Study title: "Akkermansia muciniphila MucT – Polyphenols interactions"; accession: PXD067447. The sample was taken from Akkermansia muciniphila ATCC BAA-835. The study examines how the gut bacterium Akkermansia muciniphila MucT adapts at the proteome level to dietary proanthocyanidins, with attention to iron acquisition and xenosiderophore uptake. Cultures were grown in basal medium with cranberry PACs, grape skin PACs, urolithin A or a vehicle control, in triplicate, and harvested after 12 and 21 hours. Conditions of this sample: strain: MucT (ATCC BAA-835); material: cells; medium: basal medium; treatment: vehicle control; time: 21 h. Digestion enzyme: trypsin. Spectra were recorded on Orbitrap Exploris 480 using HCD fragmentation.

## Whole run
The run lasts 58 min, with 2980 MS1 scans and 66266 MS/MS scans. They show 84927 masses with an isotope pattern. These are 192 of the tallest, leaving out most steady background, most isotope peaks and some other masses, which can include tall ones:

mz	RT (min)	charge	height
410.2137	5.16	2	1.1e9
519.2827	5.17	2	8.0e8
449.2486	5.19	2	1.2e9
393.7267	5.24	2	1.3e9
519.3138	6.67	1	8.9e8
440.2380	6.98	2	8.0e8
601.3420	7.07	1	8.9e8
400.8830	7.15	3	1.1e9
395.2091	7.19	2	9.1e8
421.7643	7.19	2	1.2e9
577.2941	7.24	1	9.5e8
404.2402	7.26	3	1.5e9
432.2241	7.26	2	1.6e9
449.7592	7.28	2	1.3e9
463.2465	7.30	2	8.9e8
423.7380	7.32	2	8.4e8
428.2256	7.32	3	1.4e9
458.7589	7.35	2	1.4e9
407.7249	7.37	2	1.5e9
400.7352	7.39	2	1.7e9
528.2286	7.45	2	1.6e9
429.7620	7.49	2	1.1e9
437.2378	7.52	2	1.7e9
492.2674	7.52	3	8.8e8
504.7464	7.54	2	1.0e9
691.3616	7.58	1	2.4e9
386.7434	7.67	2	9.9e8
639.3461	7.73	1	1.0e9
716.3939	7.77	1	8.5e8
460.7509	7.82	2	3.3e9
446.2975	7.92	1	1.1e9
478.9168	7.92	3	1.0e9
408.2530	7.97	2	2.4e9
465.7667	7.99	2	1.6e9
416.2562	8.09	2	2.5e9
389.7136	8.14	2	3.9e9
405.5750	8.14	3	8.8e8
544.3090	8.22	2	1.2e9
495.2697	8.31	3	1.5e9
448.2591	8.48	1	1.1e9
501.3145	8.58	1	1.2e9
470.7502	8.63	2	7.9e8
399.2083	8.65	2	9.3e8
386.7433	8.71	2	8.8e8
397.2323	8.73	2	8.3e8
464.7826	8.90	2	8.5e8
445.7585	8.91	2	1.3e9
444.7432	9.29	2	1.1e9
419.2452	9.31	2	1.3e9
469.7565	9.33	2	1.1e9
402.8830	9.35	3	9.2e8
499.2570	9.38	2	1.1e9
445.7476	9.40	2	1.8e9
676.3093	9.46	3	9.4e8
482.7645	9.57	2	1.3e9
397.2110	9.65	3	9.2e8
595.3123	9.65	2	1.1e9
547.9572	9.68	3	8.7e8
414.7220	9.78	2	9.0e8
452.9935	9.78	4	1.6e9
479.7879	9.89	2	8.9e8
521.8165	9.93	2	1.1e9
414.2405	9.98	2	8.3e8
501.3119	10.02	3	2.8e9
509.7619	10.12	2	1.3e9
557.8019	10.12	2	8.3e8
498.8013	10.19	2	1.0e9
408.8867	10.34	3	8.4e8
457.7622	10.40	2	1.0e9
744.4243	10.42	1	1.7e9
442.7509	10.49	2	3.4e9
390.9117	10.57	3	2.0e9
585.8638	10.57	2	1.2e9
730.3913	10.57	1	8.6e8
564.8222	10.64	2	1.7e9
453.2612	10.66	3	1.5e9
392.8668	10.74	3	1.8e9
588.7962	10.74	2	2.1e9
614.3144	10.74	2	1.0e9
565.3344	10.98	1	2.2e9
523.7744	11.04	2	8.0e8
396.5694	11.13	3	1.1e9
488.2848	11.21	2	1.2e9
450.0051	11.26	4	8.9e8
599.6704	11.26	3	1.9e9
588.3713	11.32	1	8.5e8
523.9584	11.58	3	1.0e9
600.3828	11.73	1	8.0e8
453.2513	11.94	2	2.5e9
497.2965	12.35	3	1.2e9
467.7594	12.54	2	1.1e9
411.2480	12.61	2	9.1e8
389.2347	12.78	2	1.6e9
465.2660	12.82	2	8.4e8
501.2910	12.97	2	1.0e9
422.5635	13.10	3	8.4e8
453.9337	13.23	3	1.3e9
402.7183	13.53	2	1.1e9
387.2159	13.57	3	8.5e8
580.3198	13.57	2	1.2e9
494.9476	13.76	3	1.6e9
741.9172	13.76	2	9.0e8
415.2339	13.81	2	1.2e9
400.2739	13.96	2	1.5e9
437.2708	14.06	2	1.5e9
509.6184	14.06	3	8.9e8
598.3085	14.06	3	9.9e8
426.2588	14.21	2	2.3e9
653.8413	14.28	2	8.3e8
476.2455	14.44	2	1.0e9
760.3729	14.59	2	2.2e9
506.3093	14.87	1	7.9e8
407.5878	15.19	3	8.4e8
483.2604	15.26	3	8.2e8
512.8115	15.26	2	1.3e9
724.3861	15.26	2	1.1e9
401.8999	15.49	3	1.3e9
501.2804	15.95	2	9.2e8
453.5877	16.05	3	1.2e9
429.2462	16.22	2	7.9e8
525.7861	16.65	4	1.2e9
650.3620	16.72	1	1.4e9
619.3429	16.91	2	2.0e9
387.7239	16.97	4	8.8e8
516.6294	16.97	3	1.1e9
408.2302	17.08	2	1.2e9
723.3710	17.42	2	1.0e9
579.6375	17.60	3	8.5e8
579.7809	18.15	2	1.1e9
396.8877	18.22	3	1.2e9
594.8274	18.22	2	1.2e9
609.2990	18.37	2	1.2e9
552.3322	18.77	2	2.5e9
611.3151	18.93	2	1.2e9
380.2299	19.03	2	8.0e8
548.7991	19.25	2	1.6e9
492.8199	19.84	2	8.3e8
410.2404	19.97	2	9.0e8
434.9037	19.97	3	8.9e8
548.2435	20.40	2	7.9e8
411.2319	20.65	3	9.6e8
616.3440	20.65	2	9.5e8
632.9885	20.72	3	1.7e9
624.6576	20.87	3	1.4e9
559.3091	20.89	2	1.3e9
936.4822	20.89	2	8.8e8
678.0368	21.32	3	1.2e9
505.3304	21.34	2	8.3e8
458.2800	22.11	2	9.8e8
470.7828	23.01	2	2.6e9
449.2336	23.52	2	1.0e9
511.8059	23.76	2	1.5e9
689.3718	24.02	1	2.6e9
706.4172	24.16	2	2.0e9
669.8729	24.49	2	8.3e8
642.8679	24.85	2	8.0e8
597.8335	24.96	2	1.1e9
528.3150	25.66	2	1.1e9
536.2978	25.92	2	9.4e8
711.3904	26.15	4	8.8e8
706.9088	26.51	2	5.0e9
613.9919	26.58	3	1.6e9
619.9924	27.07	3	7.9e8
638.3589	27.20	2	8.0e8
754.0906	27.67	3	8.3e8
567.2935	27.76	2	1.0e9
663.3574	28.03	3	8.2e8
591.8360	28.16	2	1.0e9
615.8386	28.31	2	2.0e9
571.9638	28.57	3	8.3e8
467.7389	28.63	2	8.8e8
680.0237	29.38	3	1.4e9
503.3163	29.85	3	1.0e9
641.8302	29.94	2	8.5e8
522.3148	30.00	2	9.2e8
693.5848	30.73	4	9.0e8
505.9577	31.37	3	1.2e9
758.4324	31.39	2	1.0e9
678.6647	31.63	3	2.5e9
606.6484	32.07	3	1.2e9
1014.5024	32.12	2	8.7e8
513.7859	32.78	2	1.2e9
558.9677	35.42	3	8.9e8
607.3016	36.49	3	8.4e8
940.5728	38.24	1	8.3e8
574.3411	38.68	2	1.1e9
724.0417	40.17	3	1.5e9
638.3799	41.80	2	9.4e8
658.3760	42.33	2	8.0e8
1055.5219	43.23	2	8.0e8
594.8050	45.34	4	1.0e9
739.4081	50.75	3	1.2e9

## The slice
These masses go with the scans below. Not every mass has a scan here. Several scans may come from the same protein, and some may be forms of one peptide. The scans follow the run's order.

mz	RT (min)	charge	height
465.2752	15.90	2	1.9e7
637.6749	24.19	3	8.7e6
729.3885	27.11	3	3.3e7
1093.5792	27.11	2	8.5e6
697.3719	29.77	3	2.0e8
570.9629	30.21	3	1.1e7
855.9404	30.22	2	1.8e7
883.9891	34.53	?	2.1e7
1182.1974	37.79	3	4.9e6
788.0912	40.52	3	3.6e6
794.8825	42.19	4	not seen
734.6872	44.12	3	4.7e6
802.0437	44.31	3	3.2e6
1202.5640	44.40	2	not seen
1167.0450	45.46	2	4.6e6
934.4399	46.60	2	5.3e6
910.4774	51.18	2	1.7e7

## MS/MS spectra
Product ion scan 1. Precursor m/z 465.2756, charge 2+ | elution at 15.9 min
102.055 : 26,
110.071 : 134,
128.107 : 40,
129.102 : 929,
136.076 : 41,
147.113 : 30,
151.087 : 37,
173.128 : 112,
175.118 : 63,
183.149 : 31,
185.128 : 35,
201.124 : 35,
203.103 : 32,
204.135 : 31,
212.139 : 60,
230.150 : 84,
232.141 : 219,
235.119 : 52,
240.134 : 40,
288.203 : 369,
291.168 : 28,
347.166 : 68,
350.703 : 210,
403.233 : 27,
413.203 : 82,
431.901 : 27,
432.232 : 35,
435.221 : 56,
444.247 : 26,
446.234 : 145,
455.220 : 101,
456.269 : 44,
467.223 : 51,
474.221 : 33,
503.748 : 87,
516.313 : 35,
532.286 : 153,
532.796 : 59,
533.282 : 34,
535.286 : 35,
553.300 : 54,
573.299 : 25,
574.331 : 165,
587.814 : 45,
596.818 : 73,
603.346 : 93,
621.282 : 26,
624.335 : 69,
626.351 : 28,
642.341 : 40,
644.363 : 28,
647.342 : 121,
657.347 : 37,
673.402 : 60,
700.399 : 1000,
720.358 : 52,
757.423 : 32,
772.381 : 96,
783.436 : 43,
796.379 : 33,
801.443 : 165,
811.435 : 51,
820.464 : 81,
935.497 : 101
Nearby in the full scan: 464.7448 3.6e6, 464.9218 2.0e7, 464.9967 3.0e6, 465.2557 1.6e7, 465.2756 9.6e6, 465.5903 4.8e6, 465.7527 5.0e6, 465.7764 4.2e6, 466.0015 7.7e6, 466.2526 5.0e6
Identified fragments: y1 = 175.118, y2 = 288.203, y3 = 403.233, y4 = 516.313, y5 = 603.346, y6 = 700.399, y6 2+ = 350.703, y7 = 801.443, b2 = 230.150, b6 = 642.341, y7-H2O = 783.436, b2-H2O = 212.139, b6-H2O = 624.335, prec-H2O 2+ = 456.269, PSLD internal = 413.203
Match: KTPSLDLR [0.99]
Apparently also in the isolation window: VTEKDFVKVDGR (3+, m/z 464.92): b2 = 201.124, y2 = 232.141, y3 = 347.166, y4 = 446.234, y5 = 574.331, y6 = 673.402, b6 = 720.358, y7 = 820.464, y8 = 935.497

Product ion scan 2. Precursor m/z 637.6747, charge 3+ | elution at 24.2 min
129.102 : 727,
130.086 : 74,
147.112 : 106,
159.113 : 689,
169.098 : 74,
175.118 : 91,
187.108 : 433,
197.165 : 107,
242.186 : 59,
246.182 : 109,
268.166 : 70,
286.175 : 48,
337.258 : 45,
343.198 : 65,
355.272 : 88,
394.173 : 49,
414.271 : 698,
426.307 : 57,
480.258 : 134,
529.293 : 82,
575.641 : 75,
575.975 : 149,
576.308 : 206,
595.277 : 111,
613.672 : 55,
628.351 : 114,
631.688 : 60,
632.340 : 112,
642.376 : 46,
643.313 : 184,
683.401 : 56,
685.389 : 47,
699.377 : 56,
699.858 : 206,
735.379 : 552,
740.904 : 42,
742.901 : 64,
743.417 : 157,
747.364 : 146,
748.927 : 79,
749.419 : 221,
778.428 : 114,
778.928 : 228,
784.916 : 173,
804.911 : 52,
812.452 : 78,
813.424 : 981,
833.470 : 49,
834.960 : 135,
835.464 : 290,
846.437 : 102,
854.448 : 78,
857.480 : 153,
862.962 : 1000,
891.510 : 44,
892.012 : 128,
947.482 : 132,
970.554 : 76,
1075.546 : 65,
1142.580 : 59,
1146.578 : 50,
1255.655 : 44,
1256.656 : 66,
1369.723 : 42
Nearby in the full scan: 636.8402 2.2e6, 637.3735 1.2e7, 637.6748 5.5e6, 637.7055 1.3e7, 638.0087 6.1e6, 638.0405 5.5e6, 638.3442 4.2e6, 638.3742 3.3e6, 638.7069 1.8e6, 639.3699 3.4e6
Identified fragments: y1 = 175.118, y4 = 480.258, y5 = 595.277, y11 2+ = 643.313, y12 2+ = 699.858, y13 2+ = 735.379, y14 2+ = 784.916, y15 2+ = 813.424, y16 2+ = 862.962, y16 3+ = 575.641, b2 = 187.108, b3 = 286.175, b4 = 343.198, b8 = 683.401, y15-NH3 2+ = 804.911, y16-NH3 2+ = 854.448, b2-H2O = 169.098, b3-H2O = 268.166, b15-H2O 2+ = 742.901, a2 = 159.113, y16 3+ M+1 = 575.975, y16 3+ M+2 = 576.308
Match: SVVGVALGYRAKDDAYAR [0.99]
Apparently also in the isolation window: KLIAGAEEKLNTLDPAVK (3+, m/z 637.37): y1 = 147.112, b2 = 242.186, y2 = 246.182, b3 = 355.272, y4 = 414.271, b4 = 426.307, b8 = 812.452, y9 = 970.554

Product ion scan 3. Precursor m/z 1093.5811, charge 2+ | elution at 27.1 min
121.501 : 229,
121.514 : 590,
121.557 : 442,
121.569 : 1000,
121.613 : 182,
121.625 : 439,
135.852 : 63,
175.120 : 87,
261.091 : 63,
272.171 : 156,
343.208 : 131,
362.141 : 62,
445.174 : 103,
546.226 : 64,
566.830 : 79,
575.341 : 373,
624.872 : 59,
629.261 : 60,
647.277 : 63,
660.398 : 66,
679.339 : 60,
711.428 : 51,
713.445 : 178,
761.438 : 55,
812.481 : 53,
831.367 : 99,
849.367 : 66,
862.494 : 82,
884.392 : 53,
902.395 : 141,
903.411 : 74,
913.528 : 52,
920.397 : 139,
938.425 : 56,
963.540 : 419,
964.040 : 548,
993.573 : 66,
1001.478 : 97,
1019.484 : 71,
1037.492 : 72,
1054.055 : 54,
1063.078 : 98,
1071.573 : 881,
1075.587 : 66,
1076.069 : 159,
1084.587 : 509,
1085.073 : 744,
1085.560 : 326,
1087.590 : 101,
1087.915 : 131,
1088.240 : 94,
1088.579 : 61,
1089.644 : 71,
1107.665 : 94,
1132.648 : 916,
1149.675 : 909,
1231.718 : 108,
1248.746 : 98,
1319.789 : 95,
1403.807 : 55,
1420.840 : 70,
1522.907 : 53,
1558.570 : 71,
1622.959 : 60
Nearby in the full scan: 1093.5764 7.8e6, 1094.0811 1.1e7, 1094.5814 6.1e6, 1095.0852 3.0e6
Identified fragments: y1 = 175.120, y2 = 272.171, y3 = 343.208, y6 = 713.445, y10 = 1149.675, y10 2+ = 575.341, y11 = 1248.746, y11 2+ = 624.872, y12 = 1319.789, y12 2+ = 660.398, y13 = 1420.840, y14 2+ = 761.438, y16 2+ = 862.494, y18 2+ = 963.540, b2 = 261.091, b3 = 362.141, b9 = 938.425, b10 = 1037.492, y10-NH3 = 1132.648, y10-NH3 2+ = 566.830, y11-NH3 = 1231.718, y13-NH3 = 1403.807, b4-H2O = 445.174, b5-H2O = 546.226, b6-H2O = 647.277, b8-H2O = 849.367, b9-H2O = 920.397, b10-H2O = 1019.484, prec-H2O 2+ = 1084.587, prec-NH3 2+ = 1085.073, y18 2+ M+1 = 964.040
Match: METTTTTTAVPPLELTRAPR [0.99]

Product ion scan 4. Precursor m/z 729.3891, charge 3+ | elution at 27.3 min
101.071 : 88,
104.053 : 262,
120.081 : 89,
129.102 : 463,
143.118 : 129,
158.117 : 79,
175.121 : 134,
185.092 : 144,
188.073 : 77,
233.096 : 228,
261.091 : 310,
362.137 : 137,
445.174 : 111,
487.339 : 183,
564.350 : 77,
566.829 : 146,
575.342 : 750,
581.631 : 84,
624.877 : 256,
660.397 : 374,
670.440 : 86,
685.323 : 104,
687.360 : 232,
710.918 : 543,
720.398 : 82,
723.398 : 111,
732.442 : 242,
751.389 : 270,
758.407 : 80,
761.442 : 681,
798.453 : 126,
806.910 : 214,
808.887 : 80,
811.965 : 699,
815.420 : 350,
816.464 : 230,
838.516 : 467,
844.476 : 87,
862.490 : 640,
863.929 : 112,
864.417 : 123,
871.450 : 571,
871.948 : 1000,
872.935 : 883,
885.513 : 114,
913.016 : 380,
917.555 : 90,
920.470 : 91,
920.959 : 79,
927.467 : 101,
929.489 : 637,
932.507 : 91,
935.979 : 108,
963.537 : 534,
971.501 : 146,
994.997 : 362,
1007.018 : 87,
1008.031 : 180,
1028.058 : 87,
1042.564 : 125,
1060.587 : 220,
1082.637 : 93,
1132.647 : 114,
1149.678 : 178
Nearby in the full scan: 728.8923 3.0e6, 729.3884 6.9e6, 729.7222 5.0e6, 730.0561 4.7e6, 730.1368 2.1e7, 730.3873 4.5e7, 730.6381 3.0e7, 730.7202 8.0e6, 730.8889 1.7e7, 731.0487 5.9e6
Same neutral mass as scan 3, in a different charge state and at about the same time. Recurring here: scan 3's y1, y10, y10 2+, y11 2+, y12 2+, y14 2+, y16 2+ and y18 2+.
Identified fragments: y1 = 175.121, y10 = 1149.678, y10 2+ = 575.342, y11 2+ = 624.877, y12 2+ = 660.397, y13 2+ = 710.918, y14 2+ = 761.442, y15 2+ = 811.965, y16 2+ = 862.490, y17 2+ = 913.016, y18 2+ = 963.537, y19 2+ = 1028.058, b2 = 261.091, b3 = 362.137, y10-NH3 = 1132.647, y10-NH3 2+ = 566.829, b4-H2O = 445.174, a2 = 233.096, immonium M = 104.053
Match: METTTTTTAVPPLELTRAPR [0.99]

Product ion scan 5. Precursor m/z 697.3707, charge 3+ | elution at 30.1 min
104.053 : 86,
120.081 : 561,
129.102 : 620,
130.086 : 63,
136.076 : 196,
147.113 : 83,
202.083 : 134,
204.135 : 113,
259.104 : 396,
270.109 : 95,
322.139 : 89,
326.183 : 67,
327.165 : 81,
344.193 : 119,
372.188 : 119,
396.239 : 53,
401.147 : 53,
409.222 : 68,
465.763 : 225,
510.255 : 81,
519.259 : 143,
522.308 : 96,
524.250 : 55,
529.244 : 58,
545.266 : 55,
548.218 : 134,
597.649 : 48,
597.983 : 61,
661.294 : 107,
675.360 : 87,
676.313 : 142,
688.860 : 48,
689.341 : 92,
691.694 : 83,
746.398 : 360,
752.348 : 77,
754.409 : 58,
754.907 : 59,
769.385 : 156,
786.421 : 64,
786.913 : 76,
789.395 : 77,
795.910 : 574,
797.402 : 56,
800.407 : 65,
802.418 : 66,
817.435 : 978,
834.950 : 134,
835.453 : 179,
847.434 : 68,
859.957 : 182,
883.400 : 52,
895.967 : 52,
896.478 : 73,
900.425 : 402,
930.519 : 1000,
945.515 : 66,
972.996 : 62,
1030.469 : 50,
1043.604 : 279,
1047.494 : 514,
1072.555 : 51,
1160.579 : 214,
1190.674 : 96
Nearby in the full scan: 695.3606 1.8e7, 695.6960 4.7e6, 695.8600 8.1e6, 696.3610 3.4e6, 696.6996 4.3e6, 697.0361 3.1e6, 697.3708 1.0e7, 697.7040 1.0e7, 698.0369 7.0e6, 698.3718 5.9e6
Identified fragments: y1 = 147.113, y2 = 204.135, y5 = 519.259, y6 = 675.360, y7 = 746.398, y8 = 817.435, y8 2+ = 409.222, y9 = 930.519, y9 2+ = 465.763, y10 = 1043.604, y10 2+ = 522.308, y11 = 1190.674, y15 2+ = 795.910, y16 2+ = 859.957, b2 = 202.083, b3 = 259.104, b4 = 372.188, b8 = 769.385, b9 = 900.425, b10 = 1047.494, b10 2+ = 524.250, b11 = 1160.579, b15 2+ = 786.421, b16 2+ = 834.950, y1-H2O = 129.102, y1-NH3 = 130.086, y8-NH3 = 800.407, y15-H2O 2+ = 786.913, b9-NH3 = 883.400, b10-NH3 = 1030.469, a4 = 344.193, prec-NH3 3+ = 691.694, PGD internal = 270.109, PGDM internal = 401.147, PGDMF internal = 548.218, immonium M = 104.053, immonium F = 120.081, b16 2+ M+1 = 835.453
Match: SNGLKPGDMFIIAARPSMGK [0.99]

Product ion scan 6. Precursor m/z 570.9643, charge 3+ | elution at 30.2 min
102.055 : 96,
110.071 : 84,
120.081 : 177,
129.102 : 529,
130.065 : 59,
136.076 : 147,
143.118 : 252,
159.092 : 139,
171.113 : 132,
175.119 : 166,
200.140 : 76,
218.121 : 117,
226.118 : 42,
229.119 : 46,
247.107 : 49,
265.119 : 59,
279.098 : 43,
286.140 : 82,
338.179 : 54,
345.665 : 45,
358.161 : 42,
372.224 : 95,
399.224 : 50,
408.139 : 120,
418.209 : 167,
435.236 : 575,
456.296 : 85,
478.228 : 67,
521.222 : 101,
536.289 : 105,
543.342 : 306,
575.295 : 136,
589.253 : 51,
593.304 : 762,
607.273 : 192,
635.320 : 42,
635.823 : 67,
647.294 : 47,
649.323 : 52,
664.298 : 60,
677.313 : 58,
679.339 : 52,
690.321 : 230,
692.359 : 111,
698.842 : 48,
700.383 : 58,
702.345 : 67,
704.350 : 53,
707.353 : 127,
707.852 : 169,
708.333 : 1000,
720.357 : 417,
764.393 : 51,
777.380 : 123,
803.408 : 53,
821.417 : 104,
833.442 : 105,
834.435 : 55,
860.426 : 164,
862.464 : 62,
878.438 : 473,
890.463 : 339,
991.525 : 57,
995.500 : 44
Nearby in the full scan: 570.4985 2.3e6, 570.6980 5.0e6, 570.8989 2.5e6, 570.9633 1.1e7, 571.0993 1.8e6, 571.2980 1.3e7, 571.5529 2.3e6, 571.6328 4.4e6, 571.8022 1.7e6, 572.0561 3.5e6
Identified fragments: y1 = 175.119, y2 = 338.179, y3 = 435.236, y3 2+ = 218.121, y4 = 536.289, y5 = 593.304, y6 = 708.333, y7 = 821.417, y8 = 878.438, y9 = 991.525, b2 = 200.140, b4 = 478.228, b5 = 607.273, b6 = 720.357, b7 = 833.442, b8 = 890.463, y3-NH3 = 418.209, y5-H2O = 575.295, y6-H2O = 690.321, y6-H2O 2+ = 345.665, y7-H2O = 803.408, y8-H2O = 860.426, b6-H2O = 702.345, a6 = 692.359, a8 = 862.464, LG-CO internal = 143.118, LG internal = 171.113, LD internal = 229.119, YD internal = 279.098, GLD internal = 286.140, DEI internal = 358.161, LGLD internal = 399.224, YDE internal = 408.139, YDEI internal = 521.222, immonium E = 102.055, immonium Y = 136.076
Match: AKYDEILGLDGTPYR [0.99]

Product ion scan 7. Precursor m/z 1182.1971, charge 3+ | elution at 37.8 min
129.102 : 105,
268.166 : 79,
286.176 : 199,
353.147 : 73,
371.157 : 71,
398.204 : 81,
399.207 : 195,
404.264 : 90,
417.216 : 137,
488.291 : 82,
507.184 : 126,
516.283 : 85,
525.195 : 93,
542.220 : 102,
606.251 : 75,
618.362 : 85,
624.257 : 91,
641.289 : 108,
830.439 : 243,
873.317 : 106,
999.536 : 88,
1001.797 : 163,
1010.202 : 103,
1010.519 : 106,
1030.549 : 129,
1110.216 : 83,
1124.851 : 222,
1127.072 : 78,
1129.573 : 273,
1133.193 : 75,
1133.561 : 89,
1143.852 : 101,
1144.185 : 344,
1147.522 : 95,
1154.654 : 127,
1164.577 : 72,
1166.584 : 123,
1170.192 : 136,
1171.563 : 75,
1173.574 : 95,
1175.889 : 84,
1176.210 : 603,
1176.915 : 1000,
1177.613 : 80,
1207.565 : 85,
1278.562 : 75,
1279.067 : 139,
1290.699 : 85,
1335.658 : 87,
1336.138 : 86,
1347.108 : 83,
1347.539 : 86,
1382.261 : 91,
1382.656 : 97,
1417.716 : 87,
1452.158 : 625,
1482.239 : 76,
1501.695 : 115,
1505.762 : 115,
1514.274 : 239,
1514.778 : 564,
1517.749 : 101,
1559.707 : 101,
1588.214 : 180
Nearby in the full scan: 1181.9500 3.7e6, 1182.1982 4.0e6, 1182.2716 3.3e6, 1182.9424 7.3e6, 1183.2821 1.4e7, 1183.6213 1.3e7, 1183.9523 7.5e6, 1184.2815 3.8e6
Identified fragments: y7 = 873.317, y21 2+ = 1278.562, y22 2+ = 1347.108, y24 2+ = 1452.158, y25 2+ = 1501.695, y29 3+ = 1124.851, y30 3+ = 1143.852, b6 = 542.220, b7 = 641.289, b13 = 1335.658, b24 2+ = 1336.138, b4-NH3 = 353.147, b6-NH3 = 525.195, b7-NH3 = 624.257, prec-NH3 3+ = 1176.210, PTGD internal = 371.157, y30 3+ M+1 = 1144.185, y21 2+ M+1 = 1279.067
Match: NGPTGDVPLHFEAELMRFSTREADEHDQESE as its M+1 isotope [0.60]

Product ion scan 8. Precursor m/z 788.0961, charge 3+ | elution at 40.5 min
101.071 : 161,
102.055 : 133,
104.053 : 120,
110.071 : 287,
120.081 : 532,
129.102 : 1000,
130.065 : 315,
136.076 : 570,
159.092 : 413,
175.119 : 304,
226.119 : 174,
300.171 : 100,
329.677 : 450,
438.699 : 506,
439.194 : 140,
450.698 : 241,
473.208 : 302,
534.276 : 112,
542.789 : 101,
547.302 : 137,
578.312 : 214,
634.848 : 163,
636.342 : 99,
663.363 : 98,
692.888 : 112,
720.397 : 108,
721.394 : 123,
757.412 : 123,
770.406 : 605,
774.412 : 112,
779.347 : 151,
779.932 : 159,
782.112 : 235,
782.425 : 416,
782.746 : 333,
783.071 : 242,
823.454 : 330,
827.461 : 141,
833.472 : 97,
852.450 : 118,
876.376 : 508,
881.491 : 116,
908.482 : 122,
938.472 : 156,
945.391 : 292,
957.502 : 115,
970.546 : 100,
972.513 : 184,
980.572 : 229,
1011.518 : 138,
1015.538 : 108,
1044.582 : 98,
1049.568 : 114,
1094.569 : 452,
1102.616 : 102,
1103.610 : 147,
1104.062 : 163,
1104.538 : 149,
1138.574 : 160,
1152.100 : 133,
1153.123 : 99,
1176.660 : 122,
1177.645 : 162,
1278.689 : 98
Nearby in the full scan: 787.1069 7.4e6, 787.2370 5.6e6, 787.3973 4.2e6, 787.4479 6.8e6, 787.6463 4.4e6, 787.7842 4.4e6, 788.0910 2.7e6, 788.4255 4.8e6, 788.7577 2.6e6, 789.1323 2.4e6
Identified fragments: y1 = 175.119, y4 = 547.302, y6 = 823.454, y7 = 938.472, y9 = 1094.569, y11 = 1278.689, b5 2+ = 329.677, b10 2+ = 542.789, b11 2+ = 578.312, b12 2+ = 634.848, b13 2+ = 663.363, b15 2+ = 770.406, b17 2+ = 908.482, b18 2+ = 972.513, y15-H2O 2+ = 779.932, b2-NH3 2+ = 120.081, b10-NH3 2+ = 534.276, b11-NH3 = 1138.574, immonium Q = 101.071, immonium M = 104.053, immonium Y = 136.076
Match: RVMRDQGGLAAIGVDYLQLMR [0.90]

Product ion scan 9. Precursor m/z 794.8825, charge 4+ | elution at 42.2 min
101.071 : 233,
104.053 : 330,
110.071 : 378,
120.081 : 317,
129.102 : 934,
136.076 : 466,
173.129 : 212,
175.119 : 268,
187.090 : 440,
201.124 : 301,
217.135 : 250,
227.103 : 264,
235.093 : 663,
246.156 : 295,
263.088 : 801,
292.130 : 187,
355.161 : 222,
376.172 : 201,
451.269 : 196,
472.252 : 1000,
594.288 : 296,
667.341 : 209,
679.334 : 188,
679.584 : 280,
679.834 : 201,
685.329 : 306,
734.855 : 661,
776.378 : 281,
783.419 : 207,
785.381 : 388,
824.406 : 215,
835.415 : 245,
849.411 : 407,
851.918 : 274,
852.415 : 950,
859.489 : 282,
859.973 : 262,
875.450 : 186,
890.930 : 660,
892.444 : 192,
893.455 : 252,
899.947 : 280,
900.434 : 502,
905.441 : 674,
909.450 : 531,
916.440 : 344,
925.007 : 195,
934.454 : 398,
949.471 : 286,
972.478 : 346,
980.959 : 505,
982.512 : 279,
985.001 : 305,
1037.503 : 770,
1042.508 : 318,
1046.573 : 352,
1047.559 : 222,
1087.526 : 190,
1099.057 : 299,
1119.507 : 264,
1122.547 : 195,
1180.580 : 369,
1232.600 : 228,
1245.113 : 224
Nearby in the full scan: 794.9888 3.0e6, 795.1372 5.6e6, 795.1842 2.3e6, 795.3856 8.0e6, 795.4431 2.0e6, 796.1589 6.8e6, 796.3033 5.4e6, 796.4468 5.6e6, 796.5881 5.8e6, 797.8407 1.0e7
Identified fragments: y1 = 175.119, y2 = 246.156, y4 = 472.252, y13 2+ = 835.415, y14 2+ = 899.947, y16 2+ = 985.001, y17 2+ = 1042.508, y18 2+ = 1099.057, y19 2+ = 1180.580, y22 3+ = 905.441, y23 3+ = 934.454, b2 = 263.088, b3 = 376.172, y14-H2O 2+ = 890.930, b15-H2O 2+ = 916.440, a2 = 235.093, PEQ internal = 355.161, immonium Q = 101.071, immonium M = 104.053, immonium F = 120.081, immonium Y = 136.076
Match: MMISPEQYIDGLEWRYACKKFDPEAR [0.90]
Apparently also in the isolation window: MIERGQHPVFGTDTQTVLEEIGYHLDEAHTDLYR (5+, m/z 794.99): y3 = 451.269, y5 = 667.341, b7 = 852.415, b8 = 949.471, y9 = 1119.507, y10 = 1232.600

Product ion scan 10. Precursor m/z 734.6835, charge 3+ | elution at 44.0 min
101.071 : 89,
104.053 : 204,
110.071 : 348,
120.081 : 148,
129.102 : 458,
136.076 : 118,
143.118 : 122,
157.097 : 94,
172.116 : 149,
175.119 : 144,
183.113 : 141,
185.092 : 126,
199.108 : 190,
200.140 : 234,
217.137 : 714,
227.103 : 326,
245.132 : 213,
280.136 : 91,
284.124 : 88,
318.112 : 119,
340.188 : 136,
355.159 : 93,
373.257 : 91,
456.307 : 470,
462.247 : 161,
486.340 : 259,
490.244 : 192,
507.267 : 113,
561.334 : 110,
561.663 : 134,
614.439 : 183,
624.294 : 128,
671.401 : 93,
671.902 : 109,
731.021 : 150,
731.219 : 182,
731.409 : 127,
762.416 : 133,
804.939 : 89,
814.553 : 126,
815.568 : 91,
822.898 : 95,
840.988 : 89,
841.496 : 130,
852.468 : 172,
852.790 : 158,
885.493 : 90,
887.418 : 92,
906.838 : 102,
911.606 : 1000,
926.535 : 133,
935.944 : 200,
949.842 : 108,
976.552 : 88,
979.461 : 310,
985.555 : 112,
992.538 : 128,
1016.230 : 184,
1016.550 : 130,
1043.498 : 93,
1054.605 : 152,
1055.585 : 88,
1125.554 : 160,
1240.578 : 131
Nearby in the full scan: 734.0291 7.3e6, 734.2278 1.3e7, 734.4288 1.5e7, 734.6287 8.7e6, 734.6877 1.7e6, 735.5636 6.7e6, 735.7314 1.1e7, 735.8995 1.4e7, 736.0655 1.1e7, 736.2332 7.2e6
Identified fragments: y9 = 1125.554, y10 = 1240.578, y13 2+ = 822.898, y14 2+ = 887.418, y15 2+ = 935.944, y16 2+ = 979.461, b2 = 245.132, y1-H2O = 129.102, a2 = 217.137, immonium Q = 101.071, immonium M = 104.053, immonium Y = 136.076
Match: MISPEQYIDGLEWRYACK [0.90]
Apparently also in the isolation window: QVAAHPDAVALIVRSEKVTPEIMDALPSLKLVVR (5+, m/z 734.03): y1 = 175.119, y3 = 373.257, y4 = 486.340, b5 = 507.267, y5 = 614.439, y7 = 814.553, y8 = 911.606

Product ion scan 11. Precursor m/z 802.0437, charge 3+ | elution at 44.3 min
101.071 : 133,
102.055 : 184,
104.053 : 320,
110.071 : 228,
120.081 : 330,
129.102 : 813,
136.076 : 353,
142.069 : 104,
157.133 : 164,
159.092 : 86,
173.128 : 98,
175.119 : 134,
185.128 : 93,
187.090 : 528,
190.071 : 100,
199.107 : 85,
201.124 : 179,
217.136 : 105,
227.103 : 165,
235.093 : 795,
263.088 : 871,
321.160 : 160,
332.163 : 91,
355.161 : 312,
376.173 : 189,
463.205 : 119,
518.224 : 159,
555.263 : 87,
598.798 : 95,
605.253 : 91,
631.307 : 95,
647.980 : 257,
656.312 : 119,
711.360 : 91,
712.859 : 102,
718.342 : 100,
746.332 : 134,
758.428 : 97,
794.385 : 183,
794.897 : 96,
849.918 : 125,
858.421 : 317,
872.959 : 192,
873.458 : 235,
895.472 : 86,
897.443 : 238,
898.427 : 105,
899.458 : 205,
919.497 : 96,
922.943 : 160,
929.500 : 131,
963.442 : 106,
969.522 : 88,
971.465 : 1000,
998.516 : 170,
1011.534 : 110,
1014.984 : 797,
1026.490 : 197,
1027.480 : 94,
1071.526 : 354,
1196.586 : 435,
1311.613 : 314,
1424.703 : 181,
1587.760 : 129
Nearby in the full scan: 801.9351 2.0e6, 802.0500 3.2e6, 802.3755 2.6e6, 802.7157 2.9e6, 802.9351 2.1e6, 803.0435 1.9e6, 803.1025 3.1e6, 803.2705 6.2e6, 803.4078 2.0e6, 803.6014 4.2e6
Compared with scan 9, this peptide measures about 772.39 Da lighter. Recurring here: that scan's b2 and b3. Moved by the same mass, divided by the ion's charge: scan 9's y16 2+ to 598.798 (y9 2+ here), y17 2+ to 656.312 (y10 2+ here), y18 2+ to 712.859 (y11 2+ here), y19 2+ to 794.385 (y12 2+ here).
Identified fragments: y2 = 321.160, y4 = 555.263, y5 = 711.360, y6 = 897.443, y7 = 1026.490, y9 = 1196.586, y9 2+ = 598.798, y10 = 1311.613, y10 2+ = 656.312, y11 = 1424.703, y11 2+ = 712.859, y12 = 1587.760, y12 2+ = 794.385, y13 2+ = 858.421, y14 2+ = 922.943, y15 2+ = 971.465, y16 2+ = 1014.984, y17 2+ = 1071.526, b2 = 263.088, b3 = 376.173, b4 = 463.205, y1-H2O = 129.102, a2 = 235.093, IS-CO internal = 173.128, PE-CO internal = 199.107, IS internal = 201.124, PE internal = 227.103, MIS internal = 332.163, PEQ internal = 355.161, PEQY internal = 518.224, PEQYI internal = 631.307, PEQYID internal = 746.332, immonium Q = 101.071, immonium E = 102.055, immonium M = 104.053, immonium Y = 136.076, immonium W = 159.092
Match: MMISPEQYIDGLEWRYAC(pam)K [0.75]

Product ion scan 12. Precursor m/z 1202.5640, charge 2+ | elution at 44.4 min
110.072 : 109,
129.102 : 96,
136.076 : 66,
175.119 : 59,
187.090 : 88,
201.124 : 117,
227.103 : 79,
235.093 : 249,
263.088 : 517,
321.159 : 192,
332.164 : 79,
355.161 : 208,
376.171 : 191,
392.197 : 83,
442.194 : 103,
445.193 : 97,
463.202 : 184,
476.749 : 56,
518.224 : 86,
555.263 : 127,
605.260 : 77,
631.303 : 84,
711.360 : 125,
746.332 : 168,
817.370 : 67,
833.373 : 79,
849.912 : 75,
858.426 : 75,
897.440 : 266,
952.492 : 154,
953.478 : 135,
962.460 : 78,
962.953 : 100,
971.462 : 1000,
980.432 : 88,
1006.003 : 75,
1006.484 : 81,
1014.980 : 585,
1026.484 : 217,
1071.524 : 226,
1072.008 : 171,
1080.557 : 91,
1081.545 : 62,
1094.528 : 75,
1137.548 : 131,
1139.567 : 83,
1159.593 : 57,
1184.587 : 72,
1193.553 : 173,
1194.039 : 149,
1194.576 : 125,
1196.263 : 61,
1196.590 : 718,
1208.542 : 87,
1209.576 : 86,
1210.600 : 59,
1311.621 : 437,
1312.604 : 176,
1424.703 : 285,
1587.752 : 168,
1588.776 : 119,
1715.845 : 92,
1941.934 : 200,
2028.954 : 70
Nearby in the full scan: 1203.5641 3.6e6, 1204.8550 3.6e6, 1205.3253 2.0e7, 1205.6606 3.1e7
Identified fragments: y2 = 321.159, y3 = 392.197, y4 = 555.263, y5 = 711.360, y6 = 897.440, y7 = 1026.484, y8 = 1139.567, y9 = 1196.590, y10 = 1311.621, y11 = 1424.703, y12 = 1587.752, y13 = 1715.845, y13 2+ = 858.426, y15 = 1941.934, y15 2+ = 971.462, y16 = 2028.954, y16 2+ = 1014.980, y17 2+ = 1071.524, b2 = 263.088, b3 = 376.171, b4 = 463.202, b7 = 817.370, b8 = 980.432, b10 = 1208.542, y1-H2O = 129.102, y13-NH3 2+ = 849.912, y15-H2O 2+ = 962.460, y15-NH3 2+ = 962.953, y16-NH3 2+ = 1006.484, b4-H2O = 445.193, a2 = 235.093, prec-H2O 2+ = 1193.553, prec-NH3 2+ = 1194.039, IS internal = 201.124, PE internal = 227.103, MIS internal = 332.164, PEQ internal = 355.161, SPEQ internal = 442.194, PEQY internal = 518.224, PEQYID internal = 746.332, immonium Y = 136.076
Match: MMISPEQYIDGLEWRYAC(pam)K [0.75]

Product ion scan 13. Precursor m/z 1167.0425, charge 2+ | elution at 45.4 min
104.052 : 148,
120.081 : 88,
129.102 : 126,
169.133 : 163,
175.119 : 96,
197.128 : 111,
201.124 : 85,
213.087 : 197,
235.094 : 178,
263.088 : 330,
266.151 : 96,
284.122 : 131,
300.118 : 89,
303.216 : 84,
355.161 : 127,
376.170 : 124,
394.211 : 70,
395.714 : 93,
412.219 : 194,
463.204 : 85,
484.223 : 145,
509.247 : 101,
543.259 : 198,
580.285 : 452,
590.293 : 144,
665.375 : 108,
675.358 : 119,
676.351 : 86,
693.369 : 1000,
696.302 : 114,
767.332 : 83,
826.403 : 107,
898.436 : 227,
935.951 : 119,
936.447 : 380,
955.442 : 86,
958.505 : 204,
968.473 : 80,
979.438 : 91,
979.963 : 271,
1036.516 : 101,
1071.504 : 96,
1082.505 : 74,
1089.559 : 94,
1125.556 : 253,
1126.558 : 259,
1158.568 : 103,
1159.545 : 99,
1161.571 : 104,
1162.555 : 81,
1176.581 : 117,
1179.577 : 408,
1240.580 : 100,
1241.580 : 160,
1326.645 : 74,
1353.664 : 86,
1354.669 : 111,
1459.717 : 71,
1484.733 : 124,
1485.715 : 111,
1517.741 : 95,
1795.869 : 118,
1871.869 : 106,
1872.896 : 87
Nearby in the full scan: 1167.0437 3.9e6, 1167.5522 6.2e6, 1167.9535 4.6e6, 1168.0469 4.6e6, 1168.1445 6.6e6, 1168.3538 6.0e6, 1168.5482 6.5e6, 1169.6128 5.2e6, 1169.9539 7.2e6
Compared with scan 10, this peptide measures about 131.04 Da heavier. Shared peaks include scan 10's y9, y10 and y15 2+. Shifted by that mass: that scan's b2 to 376.170 (b3 here).
Identified fragments: y4 = 484.223, y6 = 826.403, y7 = 955.442, y9 = 1125.556, y10 = 1240.580, y11 = 1353.664, y15 2+ = 935.951, b2 = 263.088, b3 = 376.170, b4 = 463.204, y1-H2O = 129.102, a2 = 235.094, immonium M = 104.052, y9 M+1 = 1126.558, y11 M+1 = 1354.669
Match: MMISPEQYIDGLEWRYACK [0.99]

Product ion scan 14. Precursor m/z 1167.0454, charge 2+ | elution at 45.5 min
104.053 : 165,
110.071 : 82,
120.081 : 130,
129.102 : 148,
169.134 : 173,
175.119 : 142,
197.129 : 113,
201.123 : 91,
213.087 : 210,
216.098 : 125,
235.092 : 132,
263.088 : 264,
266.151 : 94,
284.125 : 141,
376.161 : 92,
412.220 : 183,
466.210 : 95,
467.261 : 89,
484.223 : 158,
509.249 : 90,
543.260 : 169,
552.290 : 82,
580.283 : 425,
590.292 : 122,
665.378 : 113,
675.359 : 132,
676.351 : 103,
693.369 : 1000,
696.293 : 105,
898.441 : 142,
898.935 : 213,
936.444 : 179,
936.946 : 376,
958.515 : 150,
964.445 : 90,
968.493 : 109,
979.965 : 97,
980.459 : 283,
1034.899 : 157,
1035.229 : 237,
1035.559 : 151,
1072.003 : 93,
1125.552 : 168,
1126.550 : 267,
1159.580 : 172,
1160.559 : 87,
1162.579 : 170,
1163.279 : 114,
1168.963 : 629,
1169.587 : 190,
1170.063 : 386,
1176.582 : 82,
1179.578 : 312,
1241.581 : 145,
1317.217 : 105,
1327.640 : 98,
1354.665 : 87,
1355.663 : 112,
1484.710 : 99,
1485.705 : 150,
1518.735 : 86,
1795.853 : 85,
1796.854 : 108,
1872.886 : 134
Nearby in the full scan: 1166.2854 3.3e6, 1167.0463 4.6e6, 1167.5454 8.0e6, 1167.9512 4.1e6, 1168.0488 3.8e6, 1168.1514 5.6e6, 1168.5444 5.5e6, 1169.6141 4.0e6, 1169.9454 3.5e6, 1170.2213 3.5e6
Same precursor as scan 13 and at about the same time. Shared peaks include that scan's b2, y4 and y9.
Identified fragments: y4 = 484.223, y9 = 1125.552, b2 = 263.088, y1-H2O = 129.102, y4-H2O = 466.210, a2 = 235.092, immonium M = 104.053
Match: MMISPEQYIDGLEWRYACK [0.60]

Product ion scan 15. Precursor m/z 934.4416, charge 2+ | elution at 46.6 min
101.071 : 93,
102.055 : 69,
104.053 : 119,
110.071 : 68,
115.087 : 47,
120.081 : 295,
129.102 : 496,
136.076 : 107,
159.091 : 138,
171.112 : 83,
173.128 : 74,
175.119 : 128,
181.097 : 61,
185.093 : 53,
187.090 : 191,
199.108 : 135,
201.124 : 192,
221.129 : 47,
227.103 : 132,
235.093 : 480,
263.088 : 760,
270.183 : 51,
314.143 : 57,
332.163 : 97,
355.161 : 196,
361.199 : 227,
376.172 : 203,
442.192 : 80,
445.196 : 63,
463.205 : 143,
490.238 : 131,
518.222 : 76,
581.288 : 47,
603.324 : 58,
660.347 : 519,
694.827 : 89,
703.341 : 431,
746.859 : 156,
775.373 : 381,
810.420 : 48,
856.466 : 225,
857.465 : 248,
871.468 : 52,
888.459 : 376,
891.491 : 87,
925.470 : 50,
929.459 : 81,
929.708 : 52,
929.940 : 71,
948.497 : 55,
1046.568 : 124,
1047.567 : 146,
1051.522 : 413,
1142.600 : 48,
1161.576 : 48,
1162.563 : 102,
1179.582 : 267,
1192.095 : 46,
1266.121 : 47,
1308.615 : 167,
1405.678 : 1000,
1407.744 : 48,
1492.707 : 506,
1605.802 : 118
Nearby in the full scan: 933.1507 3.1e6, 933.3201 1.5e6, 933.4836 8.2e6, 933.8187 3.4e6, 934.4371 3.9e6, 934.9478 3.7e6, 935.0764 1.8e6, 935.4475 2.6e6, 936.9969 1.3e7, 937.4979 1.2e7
Relative to scan 13, this peptide measures about 465.20 Da lighter. Shared peaks include that scan's b2, b3 and b4. Shifted by that mass: that scan's y6 to 361.199 (y2 here), y7 to 490.238 (y3 here), y9 to 660.347 (y5 here), y10 to 775.373 (y6 here), y11 to 888.459 (y7 here).
Identified fragments: y1 = 175.119, y2 = 361.199, y3 = 490.238, y4 = 603.324, y5 = 660.347, y6 = 775.373, y7 = 888.459, y8 = 1051.522, y9 = 1179.582, y10 = 1308.615, y11 = 1405.678, y11 2+ = 703.341, y12 = 1492.707, y12 2+ = 746.859, y13 = 1605.802, b2 = 263.088, b3 = 376.172, b4 = 463.205, y9-H2O = 1161.576, y9-NH3 = 1162.563, y9-H2O 2+ = 581.288, y11-NH3 2+ = 694.827, b4-H2O = 445.196, a2 = 235.093, GL internal = 171.112, IS-CO internal = 173.128, SP internal = 185.093, PE-CO internal = 199.108, IS internal = 201.124, PE internal = 227.103, MIS internal = 332.163, PEQ internal = 355.161, SPEQ internal = 442.192, PEQY internal = 518.222, immonium Q = 101.071, immonium E = 102.055, immonium M = 104.053, immonium Y = 136.076, immonium W = 159.091
Match: MMISPEQYIDGLEWR [0.99]

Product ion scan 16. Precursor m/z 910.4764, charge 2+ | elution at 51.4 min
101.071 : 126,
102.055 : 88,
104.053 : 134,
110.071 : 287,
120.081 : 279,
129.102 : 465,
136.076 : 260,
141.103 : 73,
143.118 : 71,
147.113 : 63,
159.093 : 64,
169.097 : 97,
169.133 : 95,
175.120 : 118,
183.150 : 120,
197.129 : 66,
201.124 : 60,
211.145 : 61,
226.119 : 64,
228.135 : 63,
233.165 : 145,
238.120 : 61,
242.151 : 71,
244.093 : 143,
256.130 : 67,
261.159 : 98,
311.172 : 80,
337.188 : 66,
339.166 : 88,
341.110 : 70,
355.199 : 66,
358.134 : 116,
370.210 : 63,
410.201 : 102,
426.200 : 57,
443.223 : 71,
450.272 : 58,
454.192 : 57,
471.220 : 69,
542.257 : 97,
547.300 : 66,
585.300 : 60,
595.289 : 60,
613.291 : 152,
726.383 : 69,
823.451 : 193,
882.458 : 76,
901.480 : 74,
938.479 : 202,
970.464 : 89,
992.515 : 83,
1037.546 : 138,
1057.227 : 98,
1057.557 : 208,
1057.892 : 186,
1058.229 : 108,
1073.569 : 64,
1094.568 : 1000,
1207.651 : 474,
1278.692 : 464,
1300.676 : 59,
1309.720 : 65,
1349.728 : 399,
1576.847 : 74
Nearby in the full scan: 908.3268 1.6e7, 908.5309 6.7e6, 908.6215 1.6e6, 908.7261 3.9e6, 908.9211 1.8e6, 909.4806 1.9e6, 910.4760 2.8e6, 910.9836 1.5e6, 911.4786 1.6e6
Against scan 8, this peptide measures about 542.33 Da lighter. Shared peaks include that scan's y1, y4, y6, y7, y9 and y11.
Identified fragments: y1 = 175.120, y4 = 547.300, y6 = 823.451, y7 = 938.479, y8 = 1037.546, y9 = 1094.568, y10 = 1207.651, y11 = 1278.692, y12 = 1349.728, y15 = 1576.847, b2 = 244.093, b4 = 358.134, b5 = 471.220, b6 = 542.257, b7 = 613.291, b8 = 726.383, b10 = 882.458, b4-NH3 = 341.110, b5-NH3 = 454.192, b7-H2O = 595.289, a5 = 443.223, a7 = 585.300, GGL internal = 228.135, LQ internal = 242.151, immonium Q = 101.071, immonium M = 104.053, immonium Y = 136.076
Match: DQGGLAAIGVDYLQLMR [0.99]

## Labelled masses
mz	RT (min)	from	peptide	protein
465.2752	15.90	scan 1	KTPSLDLR	Replicative DNA helicase (B2UNF3)
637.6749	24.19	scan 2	SVVGVALGYRAKDDAYAR	Nitroreductase (B2UPR8)
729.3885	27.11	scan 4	METTTTTTAVPPLELTRAPR	Replicative DNA helicase (B2UNF3)
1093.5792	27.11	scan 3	METTTTTTAVPPLELTRAPR	Replicative DNA helicase (B2UNF3)
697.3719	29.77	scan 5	SNGLKPGDMFIIAARPSMGK	Replicative DNA helicase (B2UNF3)
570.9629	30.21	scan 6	AKYDEILGLDGTPYR	Nitroreductase (B2UPR8)
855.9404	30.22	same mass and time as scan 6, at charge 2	AKYDEILGLDGTPYR	Nitroreductase (B2UPR8)
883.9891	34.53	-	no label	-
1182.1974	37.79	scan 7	NGPTGDVPLHFEAELMRFSTREADEHDQESE as its M+1 isotope (uncertain)	Replicative DNA helicase (B2UNF3), if the peptide is right
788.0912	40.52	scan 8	RVMRDQGGLAAIGVDYLQLMR	Replicative DNA helicase (B2UNF3)
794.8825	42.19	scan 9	MMISPEQYIDGLEWRYACKKFDPEAR	Nitroreductase (B2UPR8)
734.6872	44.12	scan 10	MISPEQYIDGLEWRYACK	Nitroreductase (B2UPR8)
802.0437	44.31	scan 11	MMISPEQYIDGLEWRYAC(pam)K (uncertain)	Nitroreductase (B2UPR8), if the peptide is right
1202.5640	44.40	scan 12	MMISPEQYIDGLEWRYAC(pam)K (uncertain)	Nitroreductase (B2UPR8), if the peptide is right
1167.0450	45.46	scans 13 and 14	MMISPEQYIDGLEWRYACK	Nitroreductase (B2UPR8)
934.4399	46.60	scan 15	MMISPEQYIDGLEWR	Nitroreductase (B2UPR8)
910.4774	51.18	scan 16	DQGGLAAIGVDYLQLMR	Replicative DNA helicase (B2UNF3)

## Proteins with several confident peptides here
- Scans 1, 3, 4, 5, 8 and 16: 5 peptides of Replicative DNA helicase (Amuc_0427, B2UNF3). These scans cover residues 1-28, 220-239 and 331-351 of its 484 residues. Scan 7 may belong here too.
- Scans 2, 6, 9, 10, 13 and 15: 6 peptides of Nitroreductase (Amuc_2137, B2UPR8). These scans cover residues 1-26 and 167-199 of its 215 residues. Scans 11, 12 and 14 may belong here too.